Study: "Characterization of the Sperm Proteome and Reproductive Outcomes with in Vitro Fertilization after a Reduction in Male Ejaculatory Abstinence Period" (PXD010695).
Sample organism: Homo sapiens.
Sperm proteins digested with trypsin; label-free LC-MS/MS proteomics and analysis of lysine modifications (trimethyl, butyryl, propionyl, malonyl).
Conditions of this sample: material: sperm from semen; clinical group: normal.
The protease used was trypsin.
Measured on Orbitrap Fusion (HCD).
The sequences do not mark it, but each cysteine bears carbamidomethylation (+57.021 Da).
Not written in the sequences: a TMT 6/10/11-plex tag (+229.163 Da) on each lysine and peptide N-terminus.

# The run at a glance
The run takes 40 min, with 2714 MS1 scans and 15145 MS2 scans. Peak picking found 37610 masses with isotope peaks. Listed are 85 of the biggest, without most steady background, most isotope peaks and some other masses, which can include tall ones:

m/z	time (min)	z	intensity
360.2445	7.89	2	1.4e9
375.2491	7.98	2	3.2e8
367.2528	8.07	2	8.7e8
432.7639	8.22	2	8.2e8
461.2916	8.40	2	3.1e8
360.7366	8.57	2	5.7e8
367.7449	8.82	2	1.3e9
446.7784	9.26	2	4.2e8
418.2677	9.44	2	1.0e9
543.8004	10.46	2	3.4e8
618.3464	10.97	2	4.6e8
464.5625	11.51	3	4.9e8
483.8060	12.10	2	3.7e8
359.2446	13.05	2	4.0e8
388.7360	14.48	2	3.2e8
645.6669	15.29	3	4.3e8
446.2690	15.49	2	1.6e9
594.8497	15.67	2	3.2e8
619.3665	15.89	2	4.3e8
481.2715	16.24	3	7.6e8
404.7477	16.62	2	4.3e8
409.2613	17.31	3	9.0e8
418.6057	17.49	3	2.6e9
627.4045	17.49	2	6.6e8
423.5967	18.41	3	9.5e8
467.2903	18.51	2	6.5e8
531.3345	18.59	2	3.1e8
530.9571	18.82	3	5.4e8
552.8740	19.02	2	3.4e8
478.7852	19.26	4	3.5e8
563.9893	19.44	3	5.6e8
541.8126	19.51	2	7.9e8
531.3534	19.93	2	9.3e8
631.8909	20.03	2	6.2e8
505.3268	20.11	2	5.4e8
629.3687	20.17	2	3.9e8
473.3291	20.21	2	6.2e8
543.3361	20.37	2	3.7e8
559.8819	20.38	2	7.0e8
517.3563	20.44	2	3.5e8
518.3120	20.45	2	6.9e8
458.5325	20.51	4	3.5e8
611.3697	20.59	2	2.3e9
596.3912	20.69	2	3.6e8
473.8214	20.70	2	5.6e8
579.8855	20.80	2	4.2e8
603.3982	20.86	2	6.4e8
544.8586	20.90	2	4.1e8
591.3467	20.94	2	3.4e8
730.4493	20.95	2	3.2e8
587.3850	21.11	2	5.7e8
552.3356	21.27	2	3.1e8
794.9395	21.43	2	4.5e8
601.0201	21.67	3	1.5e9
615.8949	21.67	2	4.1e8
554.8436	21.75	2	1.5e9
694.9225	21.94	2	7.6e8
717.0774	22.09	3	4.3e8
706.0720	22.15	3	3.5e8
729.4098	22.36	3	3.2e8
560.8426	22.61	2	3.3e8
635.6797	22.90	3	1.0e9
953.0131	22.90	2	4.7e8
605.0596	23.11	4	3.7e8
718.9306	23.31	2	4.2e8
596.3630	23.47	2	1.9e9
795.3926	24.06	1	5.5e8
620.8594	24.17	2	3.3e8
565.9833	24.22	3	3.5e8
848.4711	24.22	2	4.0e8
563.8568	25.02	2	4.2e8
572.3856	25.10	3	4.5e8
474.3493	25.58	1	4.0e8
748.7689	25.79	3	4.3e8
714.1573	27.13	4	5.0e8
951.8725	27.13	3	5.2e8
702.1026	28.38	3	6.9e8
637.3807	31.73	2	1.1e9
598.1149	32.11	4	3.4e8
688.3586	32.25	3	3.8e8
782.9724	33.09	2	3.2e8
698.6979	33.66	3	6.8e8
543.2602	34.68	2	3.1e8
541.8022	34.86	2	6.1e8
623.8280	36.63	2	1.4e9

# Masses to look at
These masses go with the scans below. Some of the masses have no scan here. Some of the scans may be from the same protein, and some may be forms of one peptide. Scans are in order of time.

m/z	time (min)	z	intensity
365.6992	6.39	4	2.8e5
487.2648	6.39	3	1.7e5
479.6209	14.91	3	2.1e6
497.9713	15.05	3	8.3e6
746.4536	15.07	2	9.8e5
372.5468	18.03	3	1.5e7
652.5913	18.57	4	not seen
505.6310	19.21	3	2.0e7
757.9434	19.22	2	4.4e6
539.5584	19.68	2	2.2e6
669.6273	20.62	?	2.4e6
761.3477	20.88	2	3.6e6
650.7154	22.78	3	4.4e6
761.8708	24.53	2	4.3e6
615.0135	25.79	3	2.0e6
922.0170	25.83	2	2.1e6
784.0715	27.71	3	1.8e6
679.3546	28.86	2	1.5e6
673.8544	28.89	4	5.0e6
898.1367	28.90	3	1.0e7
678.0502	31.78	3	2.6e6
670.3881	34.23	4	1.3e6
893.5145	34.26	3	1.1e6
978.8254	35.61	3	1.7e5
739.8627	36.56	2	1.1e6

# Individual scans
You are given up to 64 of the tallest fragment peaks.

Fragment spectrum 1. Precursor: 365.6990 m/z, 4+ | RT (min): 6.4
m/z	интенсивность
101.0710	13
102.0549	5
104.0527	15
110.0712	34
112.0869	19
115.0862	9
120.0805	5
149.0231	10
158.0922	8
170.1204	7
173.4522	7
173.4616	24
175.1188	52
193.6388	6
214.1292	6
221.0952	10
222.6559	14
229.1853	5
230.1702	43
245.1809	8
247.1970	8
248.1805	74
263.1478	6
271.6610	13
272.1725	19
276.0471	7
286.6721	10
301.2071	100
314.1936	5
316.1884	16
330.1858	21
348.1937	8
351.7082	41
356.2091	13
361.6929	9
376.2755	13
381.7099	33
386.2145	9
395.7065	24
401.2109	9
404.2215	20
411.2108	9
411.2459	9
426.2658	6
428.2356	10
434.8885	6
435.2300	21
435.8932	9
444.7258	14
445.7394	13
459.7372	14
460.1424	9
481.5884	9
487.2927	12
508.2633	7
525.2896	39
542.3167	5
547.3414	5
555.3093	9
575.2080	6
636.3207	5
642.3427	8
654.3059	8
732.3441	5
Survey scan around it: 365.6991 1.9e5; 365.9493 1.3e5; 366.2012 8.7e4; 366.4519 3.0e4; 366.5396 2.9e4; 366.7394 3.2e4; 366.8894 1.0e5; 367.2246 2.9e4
Top hit: RGESMQPNRR, secure, 99%
Annotated peaks:
imm(Q): 101.0710
imm(E): 102.0549
imm(M): 104.0527
imm(R-17): 112.0869
y1-17: 158.0922
y1: 175.1188
b1(2+): 193.6388
intact tag: 230.1702
y4-17(2+): 263.1478
y4(2+): 271.6610
b3(2+): 286.6721
y2-17: 314.1936
b4(2+): 330.1858
b5(2+): 395.7065
y6(2+): 401.2109
b2-17: 426.2658
y3-17: 428.2356
y7(2+): 444.7258
b6(2+): 459.7372
b7(2+): 508.2633
y4-17: 525.2896
y4: 542.3167
b3-17: 555.3093
b4-17: 642.3427

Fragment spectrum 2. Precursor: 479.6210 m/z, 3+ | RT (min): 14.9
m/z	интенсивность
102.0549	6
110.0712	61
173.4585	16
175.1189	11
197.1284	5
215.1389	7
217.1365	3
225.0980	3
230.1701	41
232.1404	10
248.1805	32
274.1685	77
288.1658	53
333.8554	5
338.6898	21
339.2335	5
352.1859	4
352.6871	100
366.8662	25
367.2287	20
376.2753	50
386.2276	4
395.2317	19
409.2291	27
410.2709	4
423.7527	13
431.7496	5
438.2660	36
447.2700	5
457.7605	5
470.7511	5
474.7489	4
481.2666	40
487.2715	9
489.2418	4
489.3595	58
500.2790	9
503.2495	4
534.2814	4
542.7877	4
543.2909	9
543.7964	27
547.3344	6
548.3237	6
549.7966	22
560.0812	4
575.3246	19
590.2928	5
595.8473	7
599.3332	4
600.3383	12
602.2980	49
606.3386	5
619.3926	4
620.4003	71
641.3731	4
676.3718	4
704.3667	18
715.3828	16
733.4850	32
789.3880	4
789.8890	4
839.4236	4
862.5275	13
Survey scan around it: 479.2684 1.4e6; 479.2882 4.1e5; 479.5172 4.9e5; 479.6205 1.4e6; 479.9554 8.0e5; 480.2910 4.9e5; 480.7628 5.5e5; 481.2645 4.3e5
Top hit: HAHEIMLK, uncertain, 50%; HAHELMLK, uncertain, 50%
Mass alone cannot separate the I and L versions.
Annotated peaks under the best match:
imm(E): 102.0549
imm(H): 110.0712
intact tag: 230.1701
b3(2+): 288.1658
a1: 339.2335
b4(2+): 352.6871
b1: 367.2287
y1: 376.2753
b5(2+): 409.2291
a2: 410.2709
b2: 438.2660
b6(2+): 474.7489
y2: 489.3595
a3: 547.3344
b3: 575.3246
y3: 620.4003
a4: 676.3718
b4: 704.3667
y4: 733.4850
y5: 862.5275

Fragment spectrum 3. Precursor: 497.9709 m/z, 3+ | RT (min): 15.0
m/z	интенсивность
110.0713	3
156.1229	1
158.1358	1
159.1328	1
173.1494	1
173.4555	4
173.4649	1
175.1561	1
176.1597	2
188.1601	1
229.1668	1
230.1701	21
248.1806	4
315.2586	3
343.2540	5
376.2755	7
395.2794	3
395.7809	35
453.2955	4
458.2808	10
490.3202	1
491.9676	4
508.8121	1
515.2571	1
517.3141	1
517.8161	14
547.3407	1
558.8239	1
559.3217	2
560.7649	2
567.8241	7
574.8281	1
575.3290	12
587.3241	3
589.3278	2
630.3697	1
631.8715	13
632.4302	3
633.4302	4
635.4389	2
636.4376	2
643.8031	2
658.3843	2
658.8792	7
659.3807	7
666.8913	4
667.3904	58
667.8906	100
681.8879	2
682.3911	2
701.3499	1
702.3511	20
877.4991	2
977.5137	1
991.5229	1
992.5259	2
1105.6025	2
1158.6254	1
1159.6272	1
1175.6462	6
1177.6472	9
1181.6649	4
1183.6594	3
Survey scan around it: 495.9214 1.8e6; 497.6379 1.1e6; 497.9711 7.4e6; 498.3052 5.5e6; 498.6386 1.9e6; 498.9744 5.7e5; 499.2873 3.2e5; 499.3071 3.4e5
Top hit: IDEDGKK, probable, 95%
Annotated peaks:
intact tag: 230.1701
a1: 315.2586
b1: 343.2540
y1: 376.2755
y3(2+): 395.7809
y4(2+): 453.2955
b2: 458.2808
parent-18(3+): 491.9676
y5-18(2+): 508.8121
y5(2+): 517.8161
b6(2+): 558.8239
y6(2+): 575.3290
b3: 587.3241
b4: 702.3511

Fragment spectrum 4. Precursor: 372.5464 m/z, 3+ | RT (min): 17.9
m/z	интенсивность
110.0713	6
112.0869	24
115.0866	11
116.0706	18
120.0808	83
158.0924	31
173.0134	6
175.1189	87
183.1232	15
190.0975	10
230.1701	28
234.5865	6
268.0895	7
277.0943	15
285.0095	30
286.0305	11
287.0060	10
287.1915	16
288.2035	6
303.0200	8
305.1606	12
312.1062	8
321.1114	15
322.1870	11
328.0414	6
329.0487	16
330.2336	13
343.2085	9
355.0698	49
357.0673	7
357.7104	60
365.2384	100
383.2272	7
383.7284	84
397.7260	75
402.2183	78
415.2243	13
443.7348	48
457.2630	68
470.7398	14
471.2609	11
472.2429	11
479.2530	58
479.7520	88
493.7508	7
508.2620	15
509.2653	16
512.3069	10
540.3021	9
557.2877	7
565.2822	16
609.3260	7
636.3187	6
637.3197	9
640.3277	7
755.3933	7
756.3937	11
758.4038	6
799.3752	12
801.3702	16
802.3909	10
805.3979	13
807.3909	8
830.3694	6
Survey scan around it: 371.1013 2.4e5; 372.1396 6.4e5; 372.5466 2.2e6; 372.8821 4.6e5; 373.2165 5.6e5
Top hit: unidentified

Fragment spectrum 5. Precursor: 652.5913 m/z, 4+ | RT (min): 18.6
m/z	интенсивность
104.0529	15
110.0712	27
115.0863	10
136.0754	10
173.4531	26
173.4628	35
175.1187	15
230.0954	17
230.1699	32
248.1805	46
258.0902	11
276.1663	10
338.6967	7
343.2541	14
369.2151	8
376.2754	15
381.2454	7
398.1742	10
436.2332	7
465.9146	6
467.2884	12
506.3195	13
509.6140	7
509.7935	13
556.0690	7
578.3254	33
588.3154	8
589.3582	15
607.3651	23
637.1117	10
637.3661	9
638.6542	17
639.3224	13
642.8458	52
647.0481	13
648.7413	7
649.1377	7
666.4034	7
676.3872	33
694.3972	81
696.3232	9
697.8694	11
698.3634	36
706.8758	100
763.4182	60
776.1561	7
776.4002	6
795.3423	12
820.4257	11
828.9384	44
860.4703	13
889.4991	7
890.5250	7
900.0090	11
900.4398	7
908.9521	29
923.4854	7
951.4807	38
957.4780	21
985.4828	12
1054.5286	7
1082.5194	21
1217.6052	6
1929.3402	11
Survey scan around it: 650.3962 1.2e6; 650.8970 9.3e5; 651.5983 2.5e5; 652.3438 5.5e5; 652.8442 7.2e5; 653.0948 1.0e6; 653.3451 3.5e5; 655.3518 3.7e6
Top hit: IYTSPCMIQEHQETQKR, secure, 99%
Annotated peaks:
imm(M): 104.0529
imm(H): 110.0712
imm(Y): 136.0754
y1: 175.1187
PC-28 internal: 230.0954
intact tag: 230.1699
PC internal: 258.0902
b1: 343.2541
y4(2+): 381.2454
b2: 506.3195
y6(2+): 509.7935
y7(2+): 578.3254
b3-18: 589.3582
b3: 607.3651
y13(3+): 638.6542
y8(2+): 642.8458
a4: 666.4034
b4-18: 676.3872
b4: 694.3972
y9-18(2+): 697.8694
y9-17(2+): 698.3634
y9(2+): 706.8758
y10(2+): 763.4182
y11-17(2+): 820.4257
y11(2+): 828.9384
y5: 890.5250
y12-17(2+): 900.4398
y12(2+): 908.9521
a6: 923.4854
b6: 951.4807
y13(2+): 957.4780
a7: 1054.5286
b7: 1082.5194

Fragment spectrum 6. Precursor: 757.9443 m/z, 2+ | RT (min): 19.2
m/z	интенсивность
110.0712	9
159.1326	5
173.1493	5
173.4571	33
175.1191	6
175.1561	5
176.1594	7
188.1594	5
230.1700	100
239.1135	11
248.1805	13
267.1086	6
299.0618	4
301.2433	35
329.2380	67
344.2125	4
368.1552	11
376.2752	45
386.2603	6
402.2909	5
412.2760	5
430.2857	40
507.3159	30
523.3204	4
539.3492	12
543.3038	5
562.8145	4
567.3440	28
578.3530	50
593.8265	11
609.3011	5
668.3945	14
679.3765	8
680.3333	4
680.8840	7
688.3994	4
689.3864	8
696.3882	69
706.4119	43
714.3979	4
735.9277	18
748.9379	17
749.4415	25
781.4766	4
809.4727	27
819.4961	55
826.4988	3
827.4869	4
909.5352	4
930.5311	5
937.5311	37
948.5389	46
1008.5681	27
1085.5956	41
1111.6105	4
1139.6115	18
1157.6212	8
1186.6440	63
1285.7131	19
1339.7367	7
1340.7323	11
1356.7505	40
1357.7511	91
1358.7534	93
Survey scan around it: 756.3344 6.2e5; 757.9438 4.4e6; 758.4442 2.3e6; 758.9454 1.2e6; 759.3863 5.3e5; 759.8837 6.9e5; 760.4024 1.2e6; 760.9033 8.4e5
Top hit: VTHELQAMK, secure, 99%
Annotated peaks:
imm(H): 110.0712
intact tag: 230.1700
TH internal: 239.1135
HE internal: 267.1086
a1: 301.2433
b1: 329.2380
THE internal: 368.1552
y1: 376.2752
a2: 402.2909
b2-18: 412.2760
b2: 430.2857
y2: 507.3159
a3: 539.3492
y7(2+): 543.3038
b3: 567.3440
y3: 578.3530
y8(2+): 593.8265
a4: 668.3945
y4-18: 688.3994
y4-17: 689.3864
b4: 696.3882
y4: 706.4119
parent-18(2+): 748.9379
parent-18(2+) isotope: 749.4415
a5: 781.4766
b5: 809.4727
y5: 819.4961
a6: 909.5352
y6-18: 930.5311
b6: 937.5311
y6: 948.5389
b7: 1008.5681
y7: 1085.5956
a8: 1111.6105
b8: 1139.6115
y8: 1186.6440

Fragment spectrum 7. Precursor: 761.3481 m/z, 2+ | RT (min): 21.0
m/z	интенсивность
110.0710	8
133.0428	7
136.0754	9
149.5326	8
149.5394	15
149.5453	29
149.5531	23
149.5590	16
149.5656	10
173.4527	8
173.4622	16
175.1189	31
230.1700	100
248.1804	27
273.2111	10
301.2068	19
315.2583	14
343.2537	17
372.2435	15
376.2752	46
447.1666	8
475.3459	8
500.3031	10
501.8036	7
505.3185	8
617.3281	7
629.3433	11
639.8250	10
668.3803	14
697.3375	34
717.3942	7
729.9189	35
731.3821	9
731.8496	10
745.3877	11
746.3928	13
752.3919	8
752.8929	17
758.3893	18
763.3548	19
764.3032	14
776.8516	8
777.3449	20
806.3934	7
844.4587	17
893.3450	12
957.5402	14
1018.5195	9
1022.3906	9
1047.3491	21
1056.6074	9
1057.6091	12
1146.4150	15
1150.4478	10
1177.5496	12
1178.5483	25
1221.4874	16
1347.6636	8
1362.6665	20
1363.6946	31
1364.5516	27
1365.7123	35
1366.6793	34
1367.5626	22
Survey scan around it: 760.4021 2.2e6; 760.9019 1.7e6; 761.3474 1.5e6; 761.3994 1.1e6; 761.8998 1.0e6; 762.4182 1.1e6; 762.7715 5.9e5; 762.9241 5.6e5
Top hit: no confident match
Seems to contain ions of: ICNQVLVCER (2+, m/z 760.40): y1 175.1189, b3 617.3281, b4 745.3877, b5 844.4587, b6 957.5402, b7 1056.6074, y9 1177.5496

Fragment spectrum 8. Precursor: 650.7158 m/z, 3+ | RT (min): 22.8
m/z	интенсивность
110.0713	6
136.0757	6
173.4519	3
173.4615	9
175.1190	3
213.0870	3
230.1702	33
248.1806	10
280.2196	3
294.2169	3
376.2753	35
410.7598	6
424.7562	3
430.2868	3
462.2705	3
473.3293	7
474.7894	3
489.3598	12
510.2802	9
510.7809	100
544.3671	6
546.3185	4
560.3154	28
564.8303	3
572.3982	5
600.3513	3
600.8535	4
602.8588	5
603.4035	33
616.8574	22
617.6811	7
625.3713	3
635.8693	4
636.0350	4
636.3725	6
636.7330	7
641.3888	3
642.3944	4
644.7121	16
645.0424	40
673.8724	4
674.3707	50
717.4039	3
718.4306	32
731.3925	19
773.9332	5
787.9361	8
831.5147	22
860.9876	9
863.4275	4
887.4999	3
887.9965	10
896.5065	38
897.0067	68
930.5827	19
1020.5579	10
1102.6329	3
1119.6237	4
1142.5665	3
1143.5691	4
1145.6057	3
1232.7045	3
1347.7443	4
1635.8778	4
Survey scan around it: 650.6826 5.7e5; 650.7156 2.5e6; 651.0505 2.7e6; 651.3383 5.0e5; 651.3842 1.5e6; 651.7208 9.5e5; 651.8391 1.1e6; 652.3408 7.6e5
Top hit: KTCGDVLDNLK, secure, 99%
Annotated peaks:
intact tag: 230.1702
b1(2+): 294.2169
y1: 376.2753
b3(2+): 424.7562
y2: 489.3598
b5(2+): 510.7809
b6(2+): 560.3154
y3: 603.4035
b7(2+): 616.8574
parent-18(3+): 644.7121
parent-17(3+): 645.0424
b8(2+): 674.3707
y4: 718.4306
b9(2+): 731.3925
b10(2+): 787.9361
y5: 831.5147
y6: 930.5827
b5: 1020.5579
y8: 1102.6329
b6: 1119.6237
b7: 1232.7045
b8: 1347.7443

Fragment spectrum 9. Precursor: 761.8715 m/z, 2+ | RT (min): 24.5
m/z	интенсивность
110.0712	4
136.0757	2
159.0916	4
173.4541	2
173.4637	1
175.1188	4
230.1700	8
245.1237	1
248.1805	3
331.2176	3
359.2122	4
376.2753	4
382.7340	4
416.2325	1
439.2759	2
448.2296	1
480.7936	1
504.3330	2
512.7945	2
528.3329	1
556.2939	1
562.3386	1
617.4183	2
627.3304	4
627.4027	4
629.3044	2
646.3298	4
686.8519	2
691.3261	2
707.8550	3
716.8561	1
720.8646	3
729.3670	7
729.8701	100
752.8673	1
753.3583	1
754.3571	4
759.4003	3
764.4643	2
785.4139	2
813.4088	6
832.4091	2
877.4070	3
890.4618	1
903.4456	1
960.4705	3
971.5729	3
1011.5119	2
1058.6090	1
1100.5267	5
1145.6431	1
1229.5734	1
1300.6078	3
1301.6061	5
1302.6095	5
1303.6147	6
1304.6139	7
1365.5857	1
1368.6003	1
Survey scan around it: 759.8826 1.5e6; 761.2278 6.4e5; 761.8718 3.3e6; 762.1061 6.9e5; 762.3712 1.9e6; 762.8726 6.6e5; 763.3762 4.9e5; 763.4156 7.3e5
Top hit: EGM(+15.99)GAWPTWSR, probable, 90%
Annotated peaks:
imm(W): 159.0916
y1: 175.1188
intact tag: 230.1700
y2-17: 245.1237
a1: 331.2176
b1: 359.2122
b2: 416.2325
y3: 448.2296
b4-64: 556.2939
b5-64: 627.3304
y5-17: 629.3044
y5: 646.3298
b5: 691.3261
parent-64(2+): 729.8701
parent-18(2+): 752.8673
parent-17(2+): 753.3583
b6-64: 813.4088
y6: 832.4091
b6: 877.4070
y7: 903.4456
y8: 960.4705
b8-64: 1011.5119
y10-64: 1100.5267

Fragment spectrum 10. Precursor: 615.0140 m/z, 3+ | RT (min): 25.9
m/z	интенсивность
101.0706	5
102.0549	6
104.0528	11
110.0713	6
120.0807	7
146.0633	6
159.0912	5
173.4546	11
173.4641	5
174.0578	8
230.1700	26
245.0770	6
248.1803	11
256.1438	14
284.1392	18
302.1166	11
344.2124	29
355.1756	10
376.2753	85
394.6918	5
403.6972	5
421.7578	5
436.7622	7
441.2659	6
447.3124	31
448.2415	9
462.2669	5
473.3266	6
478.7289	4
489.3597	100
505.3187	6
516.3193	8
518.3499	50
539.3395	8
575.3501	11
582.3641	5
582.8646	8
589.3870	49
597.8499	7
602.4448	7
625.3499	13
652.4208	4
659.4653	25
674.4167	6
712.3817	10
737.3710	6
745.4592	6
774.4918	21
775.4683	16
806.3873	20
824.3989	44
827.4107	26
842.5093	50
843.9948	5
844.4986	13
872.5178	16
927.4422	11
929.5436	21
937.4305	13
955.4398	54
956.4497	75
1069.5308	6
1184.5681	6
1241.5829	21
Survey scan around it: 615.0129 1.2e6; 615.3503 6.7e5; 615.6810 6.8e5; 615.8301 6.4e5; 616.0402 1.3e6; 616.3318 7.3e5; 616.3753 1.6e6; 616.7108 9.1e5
Top hit: NPPSSDELDGIIK, secure, 99%
Annotated peaks:
imm(E): 102.0549
intact tag: 230.1700
b1: 344.2124
y1: 376.2753
b2: 441.2659
y2: 489.3597
y3: 602.4448
b4: 625.3499
y4: 659.4653
b5: 712.3817
y5: 774.4918
b6: 827.4107
b7: 956.4497
b8: 1069.5308
b9: 1184.5681
b10: 1241.5829

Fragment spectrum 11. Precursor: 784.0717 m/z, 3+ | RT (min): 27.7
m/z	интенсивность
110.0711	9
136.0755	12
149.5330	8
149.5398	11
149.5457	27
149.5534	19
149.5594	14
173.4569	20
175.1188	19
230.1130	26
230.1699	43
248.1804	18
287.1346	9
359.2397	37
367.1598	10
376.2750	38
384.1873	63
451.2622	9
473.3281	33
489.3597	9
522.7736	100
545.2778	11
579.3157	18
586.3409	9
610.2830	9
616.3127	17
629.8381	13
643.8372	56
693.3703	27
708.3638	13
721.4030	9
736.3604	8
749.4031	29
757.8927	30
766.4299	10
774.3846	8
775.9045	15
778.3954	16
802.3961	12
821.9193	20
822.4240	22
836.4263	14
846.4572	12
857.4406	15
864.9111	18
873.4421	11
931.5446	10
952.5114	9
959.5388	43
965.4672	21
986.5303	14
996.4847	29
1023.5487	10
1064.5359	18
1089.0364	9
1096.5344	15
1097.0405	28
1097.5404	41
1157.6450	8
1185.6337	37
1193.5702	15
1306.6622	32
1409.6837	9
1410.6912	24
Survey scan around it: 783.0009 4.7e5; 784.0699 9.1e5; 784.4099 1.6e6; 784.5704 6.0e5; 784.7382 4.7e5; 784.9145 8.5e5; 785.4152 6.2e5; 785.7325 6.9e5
Top hit: no reliable match

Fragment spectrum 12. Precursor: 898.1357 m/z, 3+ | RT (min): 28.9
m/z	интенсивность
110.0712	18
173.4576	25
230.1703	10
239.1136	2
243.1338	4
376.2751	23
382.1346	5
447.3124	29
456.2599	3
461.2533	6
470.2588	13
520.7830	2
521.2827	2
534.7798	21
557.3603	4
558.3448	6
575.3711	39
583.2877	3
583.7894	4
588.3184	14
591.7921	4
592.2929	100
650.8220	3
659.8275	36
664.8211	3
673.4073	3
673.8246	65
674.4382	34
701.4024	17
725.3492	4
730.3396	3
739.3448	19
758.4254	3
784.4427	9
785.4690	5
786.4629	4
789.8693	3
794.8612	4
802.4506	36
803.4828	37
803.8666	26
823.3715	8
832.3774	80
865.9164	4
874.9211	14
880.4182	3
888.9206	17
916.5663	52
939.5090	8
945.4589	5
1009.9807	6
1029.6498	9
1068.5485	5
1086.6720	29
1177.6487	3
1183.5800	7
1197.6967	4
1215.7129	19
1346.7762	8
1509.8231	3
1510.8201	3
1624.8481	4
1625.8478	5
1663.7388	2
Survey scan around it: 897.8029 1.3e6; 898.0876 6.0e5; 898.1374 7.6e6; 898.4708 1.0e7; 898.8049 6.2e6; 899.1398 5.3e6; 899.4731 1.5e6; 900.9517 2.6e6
Top hit: GATELTHEDYMEGILEVQAK, secure, 99%
Annotated peaks:
imm(H): 110.0712
intact tag: 230.1703
TH internal: 239.1136
EL internal: 243.1338
y1: 376.2751
HED internal: 382.1346
y2: 447.3124
b7-18(2+): 461.2533
b7(2+): 470.2588
b8(2+): 534.7798
y3-18: 557.3603
y3-17: 558.3448
y3: 575.3711
b9-18(2+): 583.2877
b9-18(2+) isotope: 583.7894
b4: 588.3184
b9(2+): 592.2929
b10-18(2+): 664.8211
a5: 673.4073
b10(2+): 673.8246
y4: 674.4382
b5: 701.4024
b11-18(2+): 730.3396
b11(2+): 739.3448
b6-18: 784.4427
y5-18: 785.4690
y5-17: 786.4629
b12-18(2+): 794.8612
b6: 802.4506
y5: 803.4828
b12(2+): 803.8666
b13-18(2+): 823.3715
b13(2+): 832.3774
b14(2+): 888.9206
y6: 916.5663
b7: 939.5090
b15(2+): 945.4589
b16(2+): 1009.9807
y7: 1029.6498
b8: 1068.5485
y8: 1086.6720
b9: 1183.5800
y9-18: 1197.6967
y9: 1215.7129
y11: 1509.8231
y11 isotope: 1510.8201
y12: 1624.8481
y12 isotope: 1625.8478
b13: 1663.7388

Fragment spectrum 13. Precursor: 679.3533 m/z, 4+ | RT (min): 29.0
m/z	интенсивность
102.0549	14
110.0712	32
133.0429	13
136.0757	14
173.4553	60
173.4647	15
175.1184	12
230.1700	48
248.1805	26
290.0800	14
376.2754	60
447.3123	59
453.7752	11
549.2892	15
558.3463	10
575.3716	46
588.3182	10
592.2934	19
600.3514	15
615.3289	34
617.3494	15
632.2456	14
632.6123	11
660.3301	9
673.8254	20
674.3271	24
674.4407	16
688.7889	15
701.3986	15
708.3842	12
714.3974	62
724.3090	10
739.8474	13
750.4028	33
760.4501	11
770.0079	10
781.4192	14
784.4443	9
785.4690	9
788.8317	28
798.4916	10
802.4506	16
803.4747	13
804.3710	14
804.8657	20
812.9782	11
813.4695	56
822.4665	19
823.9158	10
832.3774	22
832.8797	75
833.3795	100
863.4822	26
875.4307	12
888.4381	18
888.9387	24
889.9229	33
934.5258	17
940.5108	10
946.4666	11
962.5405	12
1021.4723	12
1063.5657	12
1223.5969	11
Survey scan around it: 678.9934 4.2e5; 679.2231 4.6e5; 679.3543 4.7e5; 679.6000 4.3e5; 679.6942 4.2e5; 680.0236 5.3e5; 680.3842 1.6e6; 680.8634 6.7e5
Against scan 12, this peptide measures about 22.00 Da heavier. The peaks in common include that scan's b6, b9(2+), b10(2+), y1, y2, y3, y4 and y5.
Top hit: GATELTHEDYMEGILEVQAK and a sodium ion in place of a proton (+21.982 Da), position not fixed by the fragments, probable, 90%
Annotated peaks:
imm(E): 102.0549
imm(H): 110.0712
imm(Y): 136.0757
intact tag: 230.1700
y1: 376.2754
y2: 447.3123
y3-17: 558.3463
y3: 575.3716
b4: 588.3182
b9(2+): 592.2934
b10(2+): 673.8254
b10(2+) isotope: 674.3271
y4: 674.4407
b5: 701.3986
b6-18: 784.4443
y5-18: 785.4690
b6: 802.4506
y5: 803.4747
y12(2+): 823.9158
y13(2+): 888.4381
y13(2+) isotope: 888.9387

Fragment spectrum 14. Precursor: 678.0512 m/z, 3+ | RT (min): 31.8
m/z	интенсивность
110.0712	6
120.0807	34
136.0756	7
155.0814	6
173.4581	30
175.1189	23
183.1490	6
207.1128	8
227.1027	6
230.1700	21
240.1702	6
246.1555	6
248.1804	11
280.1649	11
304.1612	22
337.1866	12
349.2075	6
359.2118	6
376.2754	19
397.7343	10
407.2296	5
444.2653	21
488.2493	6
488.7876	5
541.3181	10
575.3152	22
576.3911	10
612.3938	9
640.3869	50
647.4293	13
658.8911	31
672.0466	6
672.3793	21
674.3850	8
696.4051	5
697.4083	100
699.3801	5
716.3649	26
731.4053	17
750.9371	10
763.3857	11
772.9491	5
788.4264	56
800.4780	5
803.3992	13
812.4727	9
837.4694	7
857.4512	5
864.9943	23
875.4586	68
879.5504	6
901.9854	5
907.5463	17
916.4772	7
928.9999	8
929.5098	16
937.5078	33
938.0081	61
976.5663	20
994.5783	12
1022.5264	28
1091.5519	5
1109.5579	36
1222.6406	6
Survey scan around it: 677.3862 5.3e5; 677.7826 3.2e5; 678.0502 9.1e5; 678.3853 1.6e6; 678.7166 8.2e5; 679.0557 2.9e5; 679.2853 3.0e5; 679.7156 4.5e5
Top hit: EEIDSILNKVEER, secure, 99%
Annotated peaks:
y1: 175.1189
intact tag: 230.1700
y2: 304.1612
b1: 359.2118
b2: 488.2493
y9(2+): 658.8911
parent-18(3+): 672.0466
parent-17(3+): 672.3793
b4: 716.3649
b9(2+): 750.9371
y11(2+): 772.9491
b10(2+): 800.4780
b5: 803.3992
y12(2+): 837.4694
b11(2+): 864.9943
b6: 916.4772
b12(2+): 929.5098

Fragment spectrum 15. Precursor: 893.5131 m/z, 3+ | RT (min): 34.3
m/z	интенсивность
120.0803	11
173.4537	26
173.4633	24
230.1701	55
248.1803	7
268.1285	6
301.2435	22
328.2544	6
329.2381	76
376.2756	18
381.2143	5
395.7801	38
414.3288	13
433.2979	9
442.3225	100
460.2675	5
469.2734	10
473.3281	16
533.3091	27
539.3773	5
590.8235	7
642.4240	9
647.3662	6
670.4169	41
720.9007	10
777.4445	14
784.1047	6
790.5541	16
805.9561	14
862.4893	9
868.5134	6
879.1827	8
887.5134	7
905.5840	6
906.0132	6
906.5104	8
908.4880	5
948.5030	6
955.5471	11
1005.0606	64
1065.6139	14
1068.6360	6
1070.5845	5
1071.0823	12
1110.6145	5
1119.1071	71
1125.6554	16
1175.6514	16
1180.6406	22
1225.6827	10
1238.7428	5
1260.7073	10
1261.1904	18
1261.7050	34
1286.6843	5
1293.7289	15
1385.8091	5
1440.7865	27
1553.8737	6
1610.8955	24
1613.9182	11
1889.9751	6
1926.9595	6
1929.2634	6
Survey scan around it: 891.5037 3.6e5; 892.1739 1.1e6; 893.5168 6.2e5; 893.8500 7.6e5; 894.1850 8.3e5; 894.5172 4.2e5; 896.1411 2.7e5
Top hit: VLPMPTSIGIFLDCDKGK, secure, 99%
Annotated peaks:
imm(F): 120.0803
intact tag: 230.1701
a1: 301.2435
b1: 329.2381
y1: 376.2756
y3(2+): 395.7801
a2: 414.3288
y2: 433.2979
b2: 442.3225
y5(2+): 533.3091
b3: 539.3773
y6(2+): 590.8235
a4: 642.4240
y7(2+): 647.3662
b4: 670.4169
y8(2+): 720.9007
y9(2+): 777.4445
y17(3+): 784.1047
y3: 790.5541
y10(2+): 805.9561
y11(2+): 862.4893
b6: 868.5134
parent-18(3+): 887.5134
y4: 905.5840
y12(2+): 906.0132
y12(2+) isotope: 906.5104
b7: 955.5471
y14(2+): 1005.0606
y5: 1065.6139
b8: 1068.6360
y15(2+): 1070.5845
y15(2+) isotope: 1071.0823
y16(2+): 1119.1071
b9: 1125.6554
y17(2+): 1175.6514
y6: 1180.6406
b10: 1238.7428
y7: 1293.7289
b11: 1385.8091
y8: 1440.7865
y9: 1553.8737
y10: 1610.8955
b13: 1613.9182

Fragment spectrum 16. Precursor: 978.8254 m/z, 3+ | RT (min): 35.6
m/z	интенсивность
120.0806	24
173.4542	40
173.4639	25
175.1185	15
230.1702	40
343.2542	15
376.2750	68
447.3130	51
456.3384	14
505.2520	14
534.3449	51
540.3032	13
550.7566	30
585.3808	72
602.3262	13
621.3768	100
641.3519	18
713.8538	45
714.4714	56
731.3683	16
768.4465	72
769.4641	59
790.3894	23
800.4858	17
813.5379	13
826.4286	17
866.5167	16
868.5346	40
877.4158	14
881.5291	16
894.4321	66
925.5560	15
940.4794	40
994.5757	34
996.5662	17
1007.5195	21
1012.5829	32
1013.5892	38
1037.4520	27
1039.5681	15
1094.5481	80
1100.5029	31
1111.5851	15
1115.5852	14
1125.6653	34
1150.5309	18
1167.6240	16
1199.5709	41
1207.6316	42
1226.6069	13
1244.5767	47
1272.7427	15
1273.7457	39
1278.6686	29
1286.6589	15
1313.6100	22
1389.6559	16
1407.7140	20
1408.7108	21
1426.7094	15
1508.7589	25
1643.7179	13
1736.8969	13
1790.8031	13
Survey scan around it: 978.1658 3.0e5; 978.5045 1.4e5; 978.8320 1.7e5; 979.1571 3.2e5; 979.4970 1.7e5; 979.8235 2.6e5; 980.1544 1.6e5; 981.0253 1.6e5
Top hit: YFTQGNCVNLTEALSLYEEQLGR, secure, 99%
Annotated peaks:
imm(F): 120.0806
y1: 175.1185
intact tag: 230.1702
b2: 540.3032
y5: 602.3262
b3: 641.3519
y6: 731.3683
b5: 826.4286
y7: 894.4321
b6: 940.4794
y8: 1007.5195
y9: 1094.5481
b7: 1100.5029
b8: 1199.5709
y10: 1207.6316
y11: 1278.6686
b9: 1313.6100
y12: 1407.7140
y12 isotope: 1408.7108
b10: 1426.7094
y13: 1508.7589

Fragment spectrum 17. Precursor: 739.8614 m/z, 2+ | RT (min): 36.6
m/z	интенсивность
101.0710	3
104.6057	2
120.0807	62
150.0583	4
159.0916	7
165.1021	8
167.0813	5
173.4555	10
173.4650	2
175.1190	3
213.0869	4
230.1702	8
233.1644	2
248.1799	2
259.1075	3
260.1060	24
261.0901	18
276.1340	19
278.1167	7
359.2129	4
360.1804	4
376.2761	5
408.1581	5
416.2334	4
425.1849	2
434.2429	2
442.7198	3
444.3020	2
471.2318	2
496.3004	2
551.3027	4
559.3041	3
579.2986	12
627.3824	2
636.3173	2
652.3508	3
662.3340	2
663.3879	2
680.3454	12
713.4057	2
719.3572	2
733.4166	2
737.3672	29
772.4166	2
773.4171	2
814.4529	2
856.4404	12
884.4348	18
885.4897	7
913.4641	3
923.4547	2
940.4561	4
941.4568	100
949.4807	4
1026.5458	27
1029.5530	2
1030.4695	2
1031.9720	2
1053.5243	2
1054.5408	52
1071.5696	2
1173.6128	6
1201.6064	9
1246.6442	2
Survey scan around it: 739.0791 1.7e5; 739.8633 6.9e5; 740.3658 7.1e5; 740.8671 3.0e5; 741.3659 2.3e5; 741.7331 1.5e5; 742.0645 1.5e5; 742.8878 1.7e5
Top hit: EGYTGFGLFQM, secure, 99%
Annotated peaks:
imm(Q): 101.0710
imm(F): 120.0807
y1: 150.0583
intact tag: 230.1702
y2-18: 260.1060
y2-17: 261.0901
FQ internal: 276.1340
y2: 278.1167
b1: 359.2129
y3-17: 408.1581
b2: 416.2334
y3: 425.1849
a3: 551.3027
b3: 579.2986
a4: 652.3508
b4-18: 662.3340
b4: 680.3454
b5-18: 719.3572
b5: 737.3672
a6: 856.4404
b6: 884.4348
a7: 913.4641
b7-18: 923.4547
b7: 941.4568
a8: 1026.5458
b8: 1054.5408
a9: 1173.6128
b9: 1201.6064

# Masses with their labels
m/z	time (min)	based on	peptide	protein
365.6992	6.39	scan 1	RGESMQPNRR	EIF3G
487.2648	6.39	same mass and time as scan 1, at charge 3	RGESMQPNRR	EIF3G
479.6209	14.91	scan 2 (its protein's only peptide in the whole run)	HAHEIMLK (I or L uncertain)	STXBP5 (or a close relative) (rests on one peptide)
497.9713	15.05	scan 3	IDEDGKK	EIF3G (or a close relative)
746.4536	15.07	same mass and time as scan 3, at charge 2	IDEDGKK	EIF3G (or a close relative)
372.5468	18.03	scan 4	unknown	-
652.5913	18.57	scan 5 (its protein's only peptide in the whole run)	IYTSPCMIQEHQETQKR	PMFBP1 (rests on one peptide)
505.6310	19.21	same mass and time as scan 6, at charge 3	VTHELQAMK	PSMC3
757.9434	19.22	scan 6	VTHELQAMK	PSMC3
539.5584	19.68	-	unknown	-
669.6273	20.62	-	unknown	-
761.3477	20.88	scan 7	unknown	-
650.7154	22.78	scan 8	KTCGDVLDNLK	SMS
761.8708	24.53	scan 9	EGM(+15.99)GAWPTWSR	LYZL4
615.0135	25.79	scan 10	NPPSSDELDGIIK	COG5
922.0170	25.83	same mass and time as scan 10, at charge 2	NPPSSDELDGIIK	COG5
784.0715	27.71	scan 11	unknown	-
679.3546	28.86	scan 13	GATELTHEDYMEGILEVQAK with a sodium ion in place of a proton (+21.982 Da); the site is not settled	PSMC3
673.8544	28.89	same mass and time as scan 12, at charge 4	GATELTHEDYMEGILEVQAK	PSMC3
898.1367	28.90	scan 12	GATELTHEDYMEGILEVQAK	PSMC3
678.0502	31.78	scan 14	EEIDSILNKVEER	SMS
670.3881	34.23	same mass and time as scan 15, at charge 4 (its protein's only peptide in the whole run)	VLPMPTSIGIFLDCDKGK	TRIM36 (rests on one peptide)
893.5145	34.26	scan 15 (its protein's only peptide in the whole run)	VLPMPTSIGIFLDCDKGK	TRIM36 (rests on one peptide)
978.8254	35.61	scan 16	YFTQGNCVNLTEALSLYEEQLGR	SMS
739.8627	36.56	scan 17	EGYTGFGLFQM	LYZL4

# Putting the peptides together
- Scans 1 and 3: 2 peptides of Eukaryotic translation initiation factor 3 subunit G (EIF3G, O75821). These scans cover residues 72-78 and 225-234 of its 320 residues. 1 of the peptides could also come from a close relative.
- Scans 6, 12 and 13: 2 peptides of 26S proteasome regulatory subunit 6A (PSMC3, P17980). These scans cover residues 62-70 and 411-430 of its 439 residues.
- Scans 8, 14 and 16: 3 peptides of Spermine synthase (SMS, P52788). These scans cover residues 84-96, 235-245 and 312-334 of its 366 residues.
- Scans 9 and 17: 2 peptides of Lysozyme-like protein 4 (LYZL4, Q96KX0). These scans cover residues 68-78 and 119-129 of its 146 residues.